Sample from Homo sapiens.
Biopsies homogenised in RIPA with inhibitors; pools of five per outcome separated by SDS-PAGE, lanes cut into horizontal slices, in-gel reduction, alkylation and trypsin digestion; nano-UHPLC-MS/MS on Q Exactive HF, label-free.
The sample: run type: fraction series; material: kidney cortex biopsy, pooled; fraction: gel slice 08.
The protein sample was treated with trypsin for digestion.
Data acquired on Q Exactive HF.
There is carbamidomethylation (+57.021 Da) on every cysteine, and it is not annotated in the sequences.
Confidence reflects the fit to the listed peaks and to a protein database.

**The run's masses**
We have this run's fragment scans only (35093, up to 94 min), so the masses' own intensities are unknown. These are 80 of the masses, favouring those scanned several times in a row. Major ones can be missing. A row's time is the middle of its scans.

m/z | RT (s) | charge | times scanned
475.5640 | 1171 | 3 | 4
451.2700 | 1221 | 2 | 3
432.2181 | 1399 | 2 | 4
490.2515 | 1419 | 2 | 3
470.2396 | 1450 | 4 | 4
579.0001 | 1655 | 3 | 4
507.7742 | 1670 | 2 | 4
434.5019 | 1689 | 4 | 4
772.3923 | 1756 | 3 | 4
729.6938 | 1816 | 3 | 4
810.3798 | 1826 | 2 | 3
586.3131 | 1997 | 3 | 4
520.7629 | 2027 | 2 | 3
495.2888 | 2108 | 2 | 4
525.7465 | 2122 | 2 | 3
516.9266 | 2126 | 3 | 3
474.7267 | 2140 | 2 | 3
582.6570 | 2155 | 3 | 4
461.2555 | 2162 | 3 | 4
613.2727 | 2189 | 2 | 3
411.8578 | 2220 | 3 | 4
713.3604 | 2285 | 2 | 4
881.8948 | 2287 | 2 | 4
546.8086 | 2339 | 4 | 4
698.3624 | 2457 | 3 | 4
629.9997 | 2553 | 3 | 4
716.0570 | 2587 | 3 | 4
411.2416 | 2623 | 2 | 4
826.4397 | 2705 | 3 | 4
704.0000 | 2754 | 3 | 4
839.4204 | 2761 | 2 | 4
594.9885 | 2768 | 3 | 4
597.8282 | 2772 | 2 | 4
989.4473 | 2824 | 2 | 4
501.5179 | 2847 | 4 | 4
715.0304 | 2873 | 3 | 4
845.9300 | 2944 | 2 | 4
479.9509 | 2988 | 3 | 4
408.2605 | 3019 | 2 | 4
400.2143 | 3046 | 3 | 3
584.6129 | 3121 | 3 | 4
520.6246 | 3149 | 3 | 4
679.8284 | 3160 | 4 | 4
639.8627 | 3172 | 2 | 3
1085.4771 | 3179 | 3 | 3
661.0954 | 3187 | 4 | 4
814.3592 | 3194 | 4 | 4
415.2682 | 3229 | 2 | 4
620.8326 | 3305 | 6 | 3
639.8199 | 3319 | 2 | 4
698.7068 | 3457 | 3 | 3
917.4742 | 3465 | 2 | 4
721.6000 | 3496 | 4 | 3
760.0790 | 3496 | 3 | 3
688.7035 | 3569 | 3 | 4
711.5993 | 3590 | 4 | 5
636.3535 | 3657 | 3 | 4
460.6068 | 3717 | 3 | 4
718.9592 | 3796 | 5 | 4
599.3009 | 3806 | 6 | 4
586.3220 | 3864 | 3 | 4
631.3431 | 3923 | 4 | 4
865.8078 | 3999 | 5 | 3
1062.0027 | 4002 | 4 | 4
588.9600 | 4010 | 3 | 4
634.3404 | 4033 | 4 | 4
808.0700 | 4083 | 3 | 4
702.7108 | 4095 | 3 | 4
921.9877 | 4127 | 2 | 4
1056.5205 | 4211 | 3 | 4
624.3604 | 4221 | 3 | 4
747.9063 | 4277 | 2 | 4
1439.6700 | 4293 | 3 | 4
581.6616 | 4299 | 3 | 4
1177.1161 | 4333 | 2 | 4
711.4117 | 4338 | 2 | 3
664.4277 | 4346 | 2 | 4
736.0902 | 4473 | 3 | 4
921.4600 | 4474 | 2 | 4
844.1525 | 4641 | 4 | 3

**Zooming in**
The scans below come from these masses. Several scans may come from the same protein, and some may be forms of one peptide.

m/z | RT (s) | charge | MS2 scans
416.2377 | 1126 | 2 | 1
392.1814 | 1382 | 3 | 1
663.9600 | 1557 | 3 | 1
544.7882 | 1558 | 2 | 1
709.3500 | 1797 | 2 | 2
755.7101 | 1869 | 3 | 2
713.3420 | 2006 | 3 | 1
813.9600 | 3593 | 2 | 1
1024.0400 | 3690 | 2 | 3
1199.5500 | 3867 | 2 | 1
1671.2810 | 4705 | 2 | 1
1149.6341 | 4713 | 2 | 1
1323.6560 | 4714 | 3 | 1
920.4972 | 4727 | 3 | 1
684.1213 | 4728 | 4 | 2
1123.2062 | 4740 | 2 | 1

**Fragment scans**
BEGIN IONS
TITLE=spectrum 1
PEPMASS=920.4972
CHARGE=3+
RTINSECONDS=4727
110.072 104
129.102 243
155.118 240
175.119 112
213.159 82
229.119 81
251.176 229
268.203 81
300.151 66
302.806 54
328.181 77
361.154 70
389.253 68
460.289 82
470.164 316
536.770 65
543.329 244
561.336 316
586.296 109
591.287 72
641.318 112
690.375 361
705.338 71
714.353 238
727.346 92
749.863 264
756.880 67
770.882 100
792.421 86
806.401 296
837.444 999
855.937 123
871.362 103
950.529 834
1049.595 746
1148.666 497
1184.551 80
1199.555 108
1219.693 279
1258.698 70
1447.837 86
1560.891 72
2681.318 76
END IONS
Annotation: {"175.12": "y1 +R", "389.25": "y3 +TL", "460.29": "y4 +A", "561.34": "y5 +T", "690.38": "y6 +E", "837.44": "y7 +F", "950.53": "y8 +L", "1049.60": "y9 +V", "1148.67": "y10 +V", "1219.69": "y11 +A", "1447.84": "y13 +DL", "1560.89": "y14 +L", "268.20": "b2 +(+26.02)-IK", "641.32": "b5 +EDE", "871.36": "b7 +DD", "1199.56": "b10 +KTV", "714.35": "b12^2 +LD", "770.88": "b13^2 +L", "806.40": "b14^2 +A", "855.94": "b15^2 +V", "543.33": "y5-H2O", "251.18": "b2-NH3", "591.29": "b10-H2O^2", "705.34": "b12-H2O^2", "213.16": "int VL", "229.12": "int LD"}
Matches: {"(+26.02)-IKEDEDDKTVLDLAVVLFETATLR": "high, 85%"}
Protein: Endoplasmin (HSP90B1, P14625)

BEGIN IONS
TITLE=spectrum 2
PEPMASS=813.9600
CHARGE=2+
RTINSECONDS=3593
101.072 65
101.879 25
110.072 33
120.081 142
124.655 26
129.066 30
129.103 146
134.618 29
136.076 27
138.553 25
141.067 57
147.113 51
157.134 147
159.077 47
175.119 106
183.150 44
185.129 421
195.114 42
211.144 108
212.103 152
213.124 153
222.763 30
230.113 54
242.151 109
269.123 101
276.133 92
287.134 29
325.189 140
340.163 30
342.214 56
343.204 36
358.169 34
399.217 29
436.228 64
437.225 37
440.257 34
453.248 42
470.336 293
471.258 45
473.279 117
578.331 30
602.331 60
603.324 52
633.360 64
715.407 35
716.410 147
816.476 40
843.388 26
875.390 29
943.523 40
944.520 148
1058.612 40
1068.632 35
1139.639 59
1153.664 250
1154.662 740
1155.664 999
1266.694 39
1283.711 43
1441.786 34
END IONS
Annotation: {"147.11": "y1 +K", "603.32": "y5", "230.11": "b3 +AAS", "287.13": "b4 +G", "358.17": "b5 +A", "471.26": "b6 +L", "1139.64": "b12", "129.10": "y1-H2O", "212.10": "b3-H2O", "269.12": "b4-H2O", "340.16": "b5-H2O", "453.25": "b6-H2O"}
Matches: {"AASGALRNLAVDARNK": "moderate, 75%"}
Protein: Catenin delta-1 (CTNND1, O60716), if the peptide is right

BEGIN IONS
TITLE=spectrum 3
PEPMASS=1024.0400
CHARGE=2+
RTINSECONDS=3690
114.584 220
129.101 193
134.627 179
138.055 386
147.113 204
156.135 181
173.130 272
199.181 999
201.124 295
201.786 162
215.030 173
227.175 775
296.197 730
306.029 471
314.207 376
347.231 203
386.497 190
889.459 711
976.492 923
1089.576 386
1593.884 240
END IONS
Annotation: nothing assigned
Matches: unknown

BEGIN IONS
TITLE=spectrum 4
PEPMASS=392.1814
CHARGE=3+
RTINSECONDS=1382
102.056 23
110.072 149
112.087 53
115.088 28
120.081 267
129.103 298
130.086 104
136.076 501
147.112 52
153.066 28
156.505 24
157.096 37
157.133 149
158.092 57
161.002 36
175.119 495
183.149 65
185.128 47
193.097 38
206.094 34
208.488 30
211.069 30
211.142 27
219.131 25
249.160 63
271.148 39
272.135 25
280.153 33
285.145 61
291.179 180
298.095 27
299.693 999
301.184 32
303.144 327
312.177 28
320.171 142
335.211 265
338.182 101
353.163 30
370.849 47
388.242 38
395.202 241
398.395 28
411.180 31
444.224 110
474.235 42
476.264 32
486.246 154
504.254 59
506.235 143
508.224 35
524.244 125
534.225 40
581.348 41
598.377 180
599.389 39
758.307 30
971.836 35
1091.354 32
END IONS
Annotation: {"175.12": "y1 +R", "338.18": "y2 +Y", "395.20": "y3 +G", "524.24": "y4 +E", "758.31": "y6 +SM(+15.99)", "506.24": "y8^2 +RP", "320.17": "b2 +YR", "504.25": "b4 +PS", "158.09": "y1-NH3", "474.24": "y8-CH4SO^2", "303.14": "b2-NH3", "486.25": "b4-H2O", "370.85": "precursor-CH4SO^3", "102.06": "imm. E", "112.09": "imm. R-NH3", "136.08": "imm. Y"}
Matches: {"YRPSM(+15.99)EGYR": "very high, 99%"}
Protein: Catenin delta-1 (CTNND1, O60716)

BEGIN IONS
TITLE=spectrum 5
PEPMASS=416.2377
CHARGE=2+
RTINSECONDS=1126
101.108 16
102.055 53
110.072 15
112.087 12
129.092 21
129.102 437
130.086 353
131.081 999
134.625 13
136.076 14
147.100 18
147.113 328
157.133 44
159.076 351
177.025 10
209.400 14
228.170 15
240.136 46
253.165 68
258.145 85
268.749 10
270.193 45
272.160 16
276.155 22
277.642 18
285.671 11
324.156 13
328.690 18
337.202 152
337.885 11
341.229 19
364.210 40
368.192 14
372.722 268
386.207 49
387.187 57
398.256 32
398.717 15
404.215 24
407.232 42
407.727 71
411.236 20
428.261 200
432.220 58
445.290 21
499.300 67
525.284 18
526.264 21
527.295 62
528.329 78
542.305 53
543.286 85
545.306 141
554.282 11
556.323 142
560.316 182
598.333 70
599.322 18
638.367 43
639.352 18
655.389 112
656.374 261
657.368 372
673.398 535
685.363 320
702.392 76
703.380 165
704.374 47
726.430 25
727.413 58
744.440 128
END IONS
Annotation: {"147.11": "y1 +K", "276.16": "y2 +E", "404.22": "y3 +Q", "560.32": "y4 +R", "673.40": "y5 +L", "337.20": "y5^2", "744.44": "y6 +A", "372.72": "y6^2", "159.08": "b2 +SA", "272.16": "b3 +L", "428.26": "b4 +R", "556.32": "b5 +Q", "685.36": "b6 +E", "129.10": "y1-H2O", "130.09": "y1-NH3", "258.15": "y2-H2O", "386.21": "y3-H2O", "387.19": "y3-NH3", "542.31": "y4-H2O", "543.29": "y4-NH3", "655.39": "y5-H2O", "656.37": "y5-NH3", "328.69": "y5-NH3^2", "726.43": "y6-H2O", "727.41": "y6-NH3", "364.21": "y6-NH3^2", "411.24": "b4-NH3", "131.08": "a2", "528.33": "a5", "657.37": "a6", "407.23": "precursor-H2O^2", "407.73": "precursor-NH3^2", "270.19": "int LR", "341.23": "int ALR", "527.30": "int LRQE", "101.11": "imm. K", "102.06": "imm. E", "112.09": "imm. R-NH3"}
Matches: {"SALRQEK": "very high, 99%"}
Protein: Catenin delta-1 (CTNND1, O60716)

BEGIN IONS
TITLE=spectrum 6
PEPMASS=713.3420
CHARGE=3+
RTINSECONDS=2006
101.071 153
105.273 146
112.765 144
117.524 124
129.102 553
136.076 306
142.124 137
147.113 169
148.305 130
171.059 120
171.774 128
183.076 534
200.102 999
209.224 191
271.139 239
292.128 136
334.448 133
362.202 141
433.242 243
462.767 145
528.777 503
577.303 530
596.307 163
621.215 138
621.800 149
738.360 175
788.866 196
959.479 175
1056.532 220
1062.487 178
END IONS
Annotation: {"147.11": "y1 +K", "362.20": "y3 +SQ", "433.24": "y4 +A", "596.31": "y5 +Y", "1062.49": "y9", "738.36": "y13^2", "788.87": "y14^2 +T", "200.10": "b2 +AQ", "271.14": "b3 +A", "129.10": "y1-H2O", "183.08": "b2-NH3", "292.13": "int YQ", "101.07": "imm. Q", "136.08": "imm. Y"}
Matches: {"AQAYQTGKDISTN(+0.98)YYASQK": "high, 90%"}
Protein: Endoplasmin (HSP90B1, P14625)

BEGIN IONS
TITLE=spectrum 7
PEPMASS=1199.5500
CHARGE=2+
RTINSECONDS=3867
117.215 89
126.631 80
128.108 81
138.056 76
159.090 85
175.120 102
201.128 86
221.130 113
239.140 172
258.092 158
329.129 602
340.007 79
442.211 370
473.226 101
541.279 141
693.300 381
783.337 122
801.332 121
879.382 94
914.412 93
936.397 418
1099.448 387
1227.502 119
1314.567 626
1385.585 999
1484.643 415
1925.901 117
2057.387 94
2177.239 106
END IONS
Annotation: {"175.12": "y1 +R", "693.30": "y6", "879.38": "y7 +W", "936.40": "y8 +G", "1099.45": "y9 +Y", "1227.50": "y10 +Q", "1314.57": "y11 +S", "1385.59": "y12 +A", "1484.64": "y13 +V", "1925.90": "y17", "473.23": "b4", "801.33": "b7 +PCA", "914.41": "b8 +L", "239.14": "b2-H2O", "783.34": "b7-H2O", "128.11": "a1", "258.09": "int PC", "329.13": "int PCA", "442.21": "int PCAL", "541.28": "int PCALV", "159.09": "imm. W"}
Matches: {"(+42.01)-LTESPCALVASQYGWSGNMER": "high, 85%"}
Protein: Endoplasmin (HSP90B1, P14625)

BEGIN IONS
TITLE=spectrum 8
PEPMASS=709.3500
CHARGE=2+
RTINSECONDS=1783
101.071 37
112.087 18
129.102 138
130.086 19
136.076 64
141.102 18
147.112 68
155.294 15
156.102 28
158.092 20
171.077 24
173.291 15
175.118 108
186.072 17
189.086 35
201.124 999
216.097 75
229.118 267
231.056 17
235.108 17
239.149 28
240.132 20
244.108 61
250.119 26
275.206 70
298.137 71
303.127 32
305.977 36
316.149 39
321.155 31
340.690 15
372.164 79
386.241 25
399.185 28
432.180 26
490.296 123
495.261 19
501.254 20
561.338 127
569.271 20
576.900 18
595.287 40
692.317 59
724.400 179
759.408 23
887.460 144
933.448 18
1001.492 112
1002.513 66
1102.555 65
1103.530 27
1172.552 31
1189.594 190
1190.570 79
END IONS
Annotation: {"147.11": "y1 +K", "275.21": "y2 +K", "490.30": "y4 +SQ", "561.34": "y5 +A", "724.40": "y6 +Y", "887.46": "y7 +Y", "1001.49": "y8 +N", "501.25": "y8^2", "1102.56": "y9 +T", "1189.59": "y10 +S", "595.29": "y10^2", "229.12": "b2 +DI", "316.15": "b3 +S", "129.10": "y1-H2O", "130.09": "y1-NH3", "386.24": "y3-NH3", "1172.55": "y10-NH3", "298.14": "b3-H2O", "399.19": "b4-H2O", "201.12": "a2", "171.08": "int ST-H2O", "189.09": "int ST", "216.10": "int TN", "235.11": "int YA", "303.13": "int STN", "101.07": "imm. Q", "136.08": "imm. Y"}
Matches: {"DISTNYYASQKK": "very high, 99%"}
Protein: Endoplasmin (HSP90B1, P14625)

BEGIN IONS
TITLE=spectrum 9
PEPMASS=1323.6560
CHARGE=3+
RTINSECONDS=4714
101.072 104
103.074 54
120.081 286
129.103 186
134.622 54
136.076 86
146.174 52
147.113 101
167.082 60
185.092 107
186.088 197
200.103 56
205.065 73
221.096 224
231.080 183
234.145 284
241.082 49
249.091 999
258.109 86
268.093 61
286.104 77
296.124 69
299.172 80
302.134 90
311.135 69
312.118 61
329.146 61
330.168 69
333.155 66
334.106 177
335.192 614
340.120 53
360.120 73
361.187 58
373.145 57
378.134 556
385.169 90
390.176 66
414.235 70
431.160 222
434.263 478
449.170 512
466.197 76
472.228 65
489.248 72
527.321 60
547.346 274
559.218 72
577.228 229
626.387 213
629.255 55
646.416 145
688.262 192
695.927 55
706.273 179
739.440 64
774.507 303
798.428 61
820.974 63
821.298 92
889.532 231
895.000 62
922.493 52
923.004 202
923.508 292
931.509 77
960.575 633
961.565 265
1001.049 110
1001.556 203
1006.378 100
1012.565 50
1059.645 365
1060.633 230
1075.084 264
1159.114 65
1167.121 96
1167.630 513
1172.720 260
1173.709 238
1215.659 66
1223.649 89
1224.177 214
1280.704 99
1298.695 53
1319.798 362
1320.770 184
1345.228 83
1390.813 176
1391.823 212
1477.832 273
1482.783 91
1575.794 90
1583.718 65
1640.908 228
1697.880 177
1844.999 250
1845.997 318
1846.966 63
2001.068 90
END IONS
Annotation: {"147.11": "y1 +K", "234.15": "y2 +S", "335.19": "y3 +T", "434.26": "y4 +V", "547.35": "y5 +I", "646.42": "y6 +V", "774.51": "y7 +K", "889.53": "y8 +D", "960.58": "y9 +A", "1059.65": "y10 +V", "1172.72": "y11 +L", "1319.80": "y12 +F", "1390.81": "y13 +A", "695.93": "y13^2", "739.44": "y14^2 +S", "1640.91": "y15 +Y", "820.97": "y15^2", "1845.00": "y17 +GF", "923.00": "y17^2", "2001.07": "y19 +GV", "1001.05": "y19^2", "1167.12": "y22^2 +GQF", "1223.65": "y23^2 +I", "249.09": "b2 +M(+15.99)T", "378.13": "b3 +E", "449.17": "b4 +A", "577.23": "b5 +Q", "706.27": "b6 +E", "821.30": "b7 +D", "1006.38": "b9 +GQ", "129.10": "y1-H2O", "185.09": "b2-CH4SO", "231.08": "b2-H2O", "360.12": "b3-H2O", "385.17": "b4-CH4SO", "431.16": "b4-H2O", "559.22": "b5-H2O", "688.26": "b6-H2O", "221.10": "a2", "186.09": "int GQ", "200.10": "int AQ", "258.11": "int QE", "299.17": "int IGQ", "302.13": "int TEA", "311.14": "int EAQ-H2O", "329.15": "int EAQ", "330.17": "int SEL", "333.16": "int GQF", "361.19": "int FGVG", "390.18": "int GQFG", "414.24": "int VADK", "101.07": "imm. Q", "120.08": "imm. F", "136.08": "imm. Y", "923.51": "y17^2 M+1", "1001.56": "y19^2 M+1", "1391.82": "y13 M+1", "1846.00": "y17 M+1"}
Matches: {"M(+15.99)TEAQEDGQSTSELIGQFGVGFYSAFLVADKVIVTSK": "very high, 99%"}
Protein: Endoplasmin (HSP90B1, P14625)

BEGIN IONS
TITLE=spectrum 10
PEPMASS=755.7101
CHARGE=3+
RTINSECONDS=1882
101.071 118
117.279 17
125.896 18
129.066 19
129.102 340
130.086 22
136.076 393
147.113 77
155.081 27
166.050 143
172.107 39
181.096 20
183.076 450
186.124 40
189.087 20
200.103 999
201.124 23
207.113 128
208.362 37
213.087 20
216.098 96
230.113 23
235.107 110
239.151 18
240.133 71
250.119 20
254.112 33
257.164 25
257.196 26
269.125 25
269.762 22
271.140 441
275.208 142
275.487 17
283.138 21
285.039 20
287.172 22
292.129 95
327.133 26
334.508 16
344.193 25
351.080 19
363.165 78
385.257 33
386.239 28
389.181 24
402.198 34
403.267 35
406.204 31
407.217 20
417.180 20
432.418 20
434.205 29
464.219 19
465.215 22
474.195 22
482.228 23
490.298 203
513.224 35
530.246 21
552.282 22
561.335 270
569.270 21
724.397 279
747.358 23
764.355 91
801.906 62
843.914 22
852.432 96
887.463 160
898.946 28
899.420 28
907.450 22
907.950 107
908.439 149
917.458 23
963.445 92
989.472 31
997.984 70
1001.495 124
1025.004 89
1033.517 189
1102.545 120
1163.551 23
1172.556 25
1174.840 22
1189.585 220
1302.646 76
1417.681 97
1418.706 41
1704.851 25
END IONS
Relative to scan 8, this peptide measures about 847.42 Da heavier. The peaks in common include scan 8's y2, y4, y5, y6, y7, y8, y9 and y10. Shifted by that mass: scan 8's b3 to 1163.55 (b11 here).
Annotation: {"147.11": "y1 +K", "275.21": "y2 +K", "403.27": "y3 +Q", "490.30": "y4 +S", "561.34": "y5 +A", "724.40": "y6 +Y", "887.46": "y7 +Y", "1001.50": "y8 +N", "1102.55": "y9 +T", "1189.59": "y10 +S", "1302.65": "y11 +I", "1417.68": "y12 +D", "801.91": "y14^2 +GK", "852.43": "y15^2 +T", "997.98": "y17^2 +YQ", "1033.52": "y18^2 +A", "200.10": "b2 +AQ", "271.14": "b3 +A", "434.21": "b4 +Y", "963.45": "b9", "482.23": "b9^2", "1163.55": "b11 +IS", "129.10": "y1-H2O", "130.09": "y1-NH3", "257.20": "y2-H2O", "385.26": "y3-H2O", "386.24": "y3-NH3", "1172.56": "y10-NH3", "843.91": "y15-NH3^2", "907.45": "y16-H2O^2", "907.95": "y16-NH3^2", "989.47": "y17-NH3^2", "1025.00": "y18-NH3^2", "183.08": "b2-NH3", "254.11": "b3-NH3", "417.18": "b4-NH3", "172.11": "a2", "186.12": "int GK", "189.09": "int ST", "201.12": "int IS", "207.11": "int AY-CO", "216.10": "int TN", "230.11": "int QT", "235.11": "int AY", "287.17": "int TGK", "292.13": "int YQ", "327.13": "int YY", "344.19": "int SQK", "363.17": "int QAY", "402.20": "int TGKD", "101.07": "imm. Q", "136.08": "imm. Y"}
Matches: {"AQAYQTGKDISTNYYASQKK": "very high, 99%"}
Protein: Endoplasmin (HSP90B1, P14625)

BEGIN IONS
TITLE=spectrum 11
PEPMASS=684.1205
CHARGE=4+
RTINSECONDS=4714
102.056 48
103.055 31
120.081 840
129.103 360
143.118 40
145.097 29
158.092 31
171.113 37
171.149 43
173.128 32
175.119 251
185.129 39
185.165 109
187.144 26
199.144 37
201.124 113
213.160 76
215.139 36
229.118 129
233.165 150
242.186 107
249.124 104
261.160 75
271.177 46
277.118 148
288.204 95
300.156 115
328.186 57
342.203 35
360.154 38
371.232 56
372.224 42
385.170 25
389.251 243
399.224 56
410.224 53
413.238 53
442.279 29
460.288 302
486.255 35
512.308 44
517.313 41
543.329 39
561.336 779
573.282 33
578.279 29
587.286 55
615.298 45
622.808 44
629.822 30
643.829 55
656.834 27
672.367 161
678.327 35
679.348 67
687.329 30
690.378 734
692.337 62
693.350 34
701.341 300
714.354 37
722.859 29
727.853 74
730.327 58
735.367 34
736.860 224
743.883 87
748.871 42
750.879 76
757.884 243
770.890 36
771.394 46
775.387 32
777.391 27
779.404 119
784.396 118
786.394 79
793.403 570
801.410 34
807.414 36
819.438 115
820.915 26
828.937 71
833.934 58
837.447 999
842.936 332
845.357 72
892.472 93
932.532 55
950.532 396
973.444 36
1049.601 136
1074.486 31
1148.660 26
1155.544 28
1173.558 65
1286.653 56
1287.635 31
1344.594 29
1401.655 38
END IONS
Compared with scan 1, this peptide measures about 26.02 Da lighter. The peaks in common include scan 1's y3, y4, y5, y6, y7, y8, y9 and y10. Shifted by that mass, divided by the ion's charge: that scan's b2 to 242.19, b5 to 615.30, b7 to 845.36, b10 to 1173.56, b12^2 to 701.34.
Annotation: {"175.12": "y1 +R", "288.20": "y2 +L", "389.25": "y3 +T", "460.29": "y4 +A", "561.34": "y5 +T", "690.38": "y6 +E", "837.45": "y7 +F", "950.53": "y8 +L", "1049.60": "y9 +V", "1148.66": "y10 +V", "242.19": "b2 +IK", "371.23": "b3 +E", "486.26": "b4 +D", "615.30": "b5 +E", "730.33": "b6 +D", "845.36": "b7 +D", "973.44": "b8 +K", "1074.49": "b9 +T", "1173.56": "b10 +V", "587.29": "b10^2", "1286.65": "b11 +L", "643.83": "b11^2", "701.34": "b12^2 +D", "757.88": "b13^2 +L", "793.40": "b14^2 +A", "842.94": "b15^2 +V", "892.47": "b16^2 +V", "158.09": "y1-NH3", "271.18": "y2-NH3", "372.22": "y3-NH3", "442.28": "y4-H2O", "543.33": "y5-H2O", "672.37": "y6-H2O", "819.44": "y7-H2O", "410.22": "y7-H2O^2", "1155.54": "b10-H2O", "578.28": "b10-H2O^2", "692.34": "b12-H2O^2", "748.87": "b13-H2O^2", "784.40": "b14-H2O^2", "833.93": "b15-H2O^2", "143.12": "int AV-CO", "171.11": "int AV", "171.15": "int VV-CO", "173.13": "int TV-CO", "185.13": "int LA", "185.17": "int VL-CO", "187.14": "int TL-CO", "199.14": "int VV", "201.12": "int TV", "213.16": "int VL", "215.14": "int TL", "229.12": "int LD", "233.17": "int LF-CO", "249.12": "int FE-CO", "261.16": "int LF", "277.12": "int FE", "300.16": "int DLA", "328.19": "int VLD", "342.20": "int LDL", "399.22": "int DLAV", "413.24": "int LDLA", "102.06": "imm. E", "120.08": "imm. F"}
Matches: {"IKEDEDDKTVLDLAVVLFETATLR": "very high, 98%"}
Protein: Endoplasmin (HSP90B1, P14625)

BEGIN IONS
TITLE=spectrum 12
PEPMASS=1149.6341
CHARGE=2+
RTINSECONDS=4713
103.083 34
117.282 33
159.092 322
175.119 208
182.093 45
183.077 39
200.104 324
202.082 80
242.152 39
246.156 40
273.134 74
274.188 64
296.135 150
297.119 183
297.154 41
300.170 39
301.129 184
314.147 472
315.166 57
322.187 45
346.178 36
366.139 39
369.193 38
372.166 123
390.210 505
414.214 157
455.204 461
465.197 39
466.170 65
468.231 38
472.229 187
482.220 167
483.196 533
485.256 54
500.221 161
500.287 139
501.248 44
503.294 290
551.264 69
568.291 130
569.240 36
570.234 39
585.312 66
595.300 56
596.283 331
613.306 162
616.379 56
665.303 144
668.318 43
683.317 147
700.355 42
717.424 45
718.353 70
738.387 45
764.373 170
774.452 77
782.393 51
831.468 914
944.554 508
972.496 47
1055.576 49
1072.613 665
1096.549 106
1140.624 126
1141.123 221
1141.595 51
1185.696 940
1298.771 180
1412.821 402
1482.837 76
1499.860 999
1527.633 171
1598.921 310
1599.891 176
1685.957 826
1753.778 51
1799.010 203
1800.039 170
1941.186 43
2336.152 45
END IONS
Annotation: {"175.12": "y1 +R", "246.16": "y2 +A", "390.21": "y4 +GS", "503.29": "y5 +I", "616.38": "y6 +I", "717.42": "y7 +T", "774.45": "y8 +G", "831.47": "y9 +G", "944.55": "y10 +L", "1072.61": "y11 +Q", "1185.70": "y12 +I", "1298.77": "y13 +I", "1412.82": "y14 +N", "1499.86": "y15 +S", "1598.92": "y16 +V", "1685.96": "y17 +S", "200.10": "b2 +QA", "314.15": "b3 +N", "500.22": "b4 +W", "613.31": "b5 +L", "1055.58": "y11-NH3", "1482.84": "y15-NH3", "182.09": "b2-H2O", "183.08": "b2-NH3", "296.14": "b3-H2O", "297.12": "b3-NH3", "482.22": "b4-H2O", "483.20": "b4-NH3", "595.30": "b5-H2O", "596.28": "b5-NH3", "683.32": "b6-NH3", "782.39": "b7-NH3", "1096.55": "b10-NH3", "472.23": "a4", "585.31": "a5", "1140.62": "precursor-H2O^2", "1141.12": "precursor-NH3^2", "202.08": "int SN", "242.15": "int IQ", "273.13": "int NW-CO", "297.15": "int SNI-H2O", "300.17": "int WL", "301.13": "int NW", "315.17": "int SNI", "372.17": "int ANW", "414.21": "int NWL", "501.25": "int NWLS", "159.09": "imm. W"}
Matches: {"QANWLSVSNIIQLGGTIIGSAR": "very high, 99%"}
Protein: ATP-dependent 6-phosphofructokinase, liver type (PFKL, P17858)

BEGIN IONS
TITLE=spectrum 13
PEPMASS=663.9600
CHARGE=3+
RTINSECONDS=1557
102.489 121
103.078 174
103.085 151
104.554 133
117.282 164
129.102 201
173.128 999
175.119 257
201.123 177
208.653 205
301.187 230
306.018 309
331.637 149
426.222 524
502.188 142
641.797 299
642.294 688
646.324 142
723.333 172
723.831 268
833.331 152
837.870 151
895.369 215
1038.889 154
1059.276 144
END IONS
Annotation: {"175.12": "y1 +R", "426.22": "y3 +HN", "641.80": "y11^2", "723.33": "y12^2 +Y", "837.87": "y14^2 +NN(+0.98)", "895.37": "y15^2 +D", "201.12": "b2 +SL", "173.13": "a2", "723.83": "y12^2 M+1"}
Matches: {"SLDNN(+0.98)YSTPNERGDHNR": "low, 45%", "SLDN(+0.98)NYSTPNERGDHNR": "low, 40%"}
Protein: Catenin delta-1 (CTNND1, O60716)

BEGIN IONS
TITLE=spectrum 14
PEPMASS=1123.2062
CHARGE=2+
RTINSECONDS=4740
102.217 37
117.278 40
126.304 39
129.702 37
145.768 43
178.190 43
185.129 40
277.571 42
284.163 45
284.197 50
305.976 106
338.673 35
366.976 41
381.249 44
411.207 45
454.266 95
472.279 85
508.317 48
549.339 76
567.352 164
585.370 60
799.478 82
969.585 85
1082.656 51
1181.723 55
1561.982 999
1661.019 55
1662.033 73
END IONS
Annotation: {"799.48": "y9", "969.59": "y11 +AV", "1082.66": "y12 +L", "1181.72": "y13 +V", "1561.98": "y17", "185.13": "b2 +AL", "284.20": "b3 +V", "472.28": "b5 +ST", "585.37": "b6 +L", "454.27": "b5-H2O", "567.35": "b6-H2O", "381.25": "int PLGL"}
Matches: {"ALVSTLVPLGLVLAVGAVAVGVAR": "high, 90%"}
Protein: Polymeric immunoglobulin receptor (PIGR, P01833)

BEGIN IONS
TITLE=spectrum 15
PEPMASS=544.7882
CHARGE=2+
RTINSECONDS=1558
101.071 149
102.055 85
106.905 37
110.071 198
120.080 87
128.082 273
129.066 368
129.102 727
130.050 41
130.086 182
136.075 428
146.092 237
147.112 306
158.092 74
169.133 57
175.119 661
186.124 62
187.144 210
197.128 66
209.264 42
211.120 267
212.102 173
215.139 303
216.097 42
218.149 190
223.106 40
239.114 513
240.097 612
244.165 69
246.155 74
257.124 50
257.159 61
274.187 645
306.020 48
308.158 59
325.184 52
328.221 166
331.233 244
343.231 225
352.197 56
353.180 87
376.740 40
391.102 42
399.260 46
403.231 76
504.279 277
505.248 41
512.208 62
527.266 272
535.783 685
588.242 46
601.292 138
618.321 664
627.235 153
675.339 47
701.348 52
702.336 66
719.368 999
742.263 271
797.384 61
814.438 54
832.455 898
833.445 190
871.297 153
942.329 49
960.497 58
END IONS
Annotation: {"175.12": "y1 +R", "274.19": "y2 +V", "403.23": "y3 +E", "504.28": "y4 +T", "618.32": "y5 +N", "719.37": "y6 +T", "832.46": "y7 +L", "257.12": "b2 +QQ", "158.09": "y1-NH3", "257.16": "y2-NH3", "601.29": "y5-NH3", "702.34": "y6-NH3", "814.44": "y7-H2O", "239.11": "b2-H2O", "240.10": "b2-NH3", "352.20": "b3-H2O", "353.18": "b3-NH3", "797.38": "b7-H2O", "101.07": "a1", "535.78": "precursor-H2O^2", "187.14": "int LT-CO", "197.13": "int LT-H2O", "215.14": "int LT", "216.10": "int TN", "102.06": "imm. E"}
Matches: {"QQLTNTEVR": "very high, 99%"}
Protein: Dynamin-like GTPase OPA1, mitochondrial (OPA1, O60313)

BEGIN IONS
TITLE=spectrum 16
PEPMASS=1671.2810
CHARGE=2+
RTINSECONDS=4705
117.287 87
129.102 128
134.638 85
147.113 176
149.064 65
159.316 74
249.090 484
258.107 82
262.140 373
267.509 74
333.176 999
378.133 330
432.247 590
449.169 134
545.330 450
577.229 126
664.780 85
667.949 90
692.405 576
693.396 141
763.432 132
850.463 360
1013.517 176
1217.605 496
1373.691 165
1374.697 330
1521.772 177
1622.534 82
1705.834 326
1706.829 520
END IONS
Compared with scan 9, the neutral mass is about 627.40 Da lighter. The peaks in common include that scan's b2, b3, b4, b5 and y1. Moved by the same mass: that scan's y8 to 262.14 (y2 here), y9 to 333.18 (y3 here), y10 to 432.25 (y4 here), y11 to 545.33 (y5 here), y12 to 692.41 (y6 here).
Annotation: {"147.11": "y1 +K", "262.14": "y2 +D", "333.18": "y3 +A", "432.25": "y4 +V", "545.33": "y5 +L", "692.41": "y6 +F", "763.43": "y7 +A", "850.46": "y8 +S", "1013.52": "y9 +Y", "1217.61": "y11 +GF", "1373.69": "y13 +GV", "1705.83": "y16 +GQF", "249.09": "b2 +M(+15.99)T", "378.13": "b3 +E", "449.17": "b4 +A", "577.23": "b5 +Q", "129.10": "y1-H2O", "258.11": "int QE", "1706.83": "y16 M+1"}
Matches: {"M(+15.99)TEAQEDGQSTSELIGQFGVGFYSAFLVADK": "very high, 99%"}
Protein: Endoplasmin (HSP90B1, P14625)

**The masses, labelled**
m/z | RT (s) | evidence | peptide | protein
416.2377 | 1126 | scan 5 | SALRQEK | CTNND1
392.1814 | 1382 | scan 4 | YRPSM(+15.99)EGYR | CTNND1
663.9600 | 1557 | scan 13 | SLDNN(+0.98)YSTPNERGDHNR (site uncertain) | CTNND1
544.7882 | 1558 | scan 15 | QQLTNTEVR | OPA1
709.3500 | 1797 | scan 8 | DISTNYYASQKK | HSP90B1
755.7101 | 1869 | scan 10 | AQAYQTGKDISTNYYASQKK | HSP90B1
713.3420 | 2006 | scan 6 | AQAYQTGKDISTN(+0.98)YYASQK | HSP90B1
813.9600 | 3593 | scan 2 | AASGALRNLAVDARNK (uncertain) | CTNND1, if the peptide is right
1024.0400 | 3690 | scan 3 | unknown | -
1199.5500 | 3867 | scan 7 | (+42.01)-LTESPCALVASQYGWSGNMER | HSP90B1
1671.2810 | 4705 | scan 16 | M(+15.99)TEAQEDGQSTSELIGQFGVGFYSAFLVADK | HSP90B1
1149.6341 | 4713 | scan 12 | QANWLSVSNIIQLGGTIIGSAR | PFKL
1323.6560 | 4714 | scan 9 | M(+15.99)TEAQEDGQSTSELIGQFGVGFYSAFLVADKVIVTSK | HSP90B1
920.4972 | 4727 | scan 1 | (+26.02)-IKEDEDDKTVLDLAVVLFETATLR | HSP90B1
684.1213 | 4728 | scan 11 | IKEDEDDKTVLDLAVVLFETATLR | HSP90B1
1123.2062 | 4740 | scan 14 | ALVSTLVPLGLVLAVGAVAVGVAR | PIGR

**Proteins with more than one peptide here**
- Scans 1, 6, 7, 8, 9, 10, 11 and 16: 7 peptides of Endoplasmin (HSP90B1, P14625). These scans cover residues 178-214, 640-660, 664-683 and 701-724 of its 803 residues.
- Scans 4, 5 and 13: 3 peptides of Catenin delta-1 (CTNND1, O60716). These scans cover residues 241-249, 704-710 and 899-915 of its 968 residues. Scan 2 may belong here too.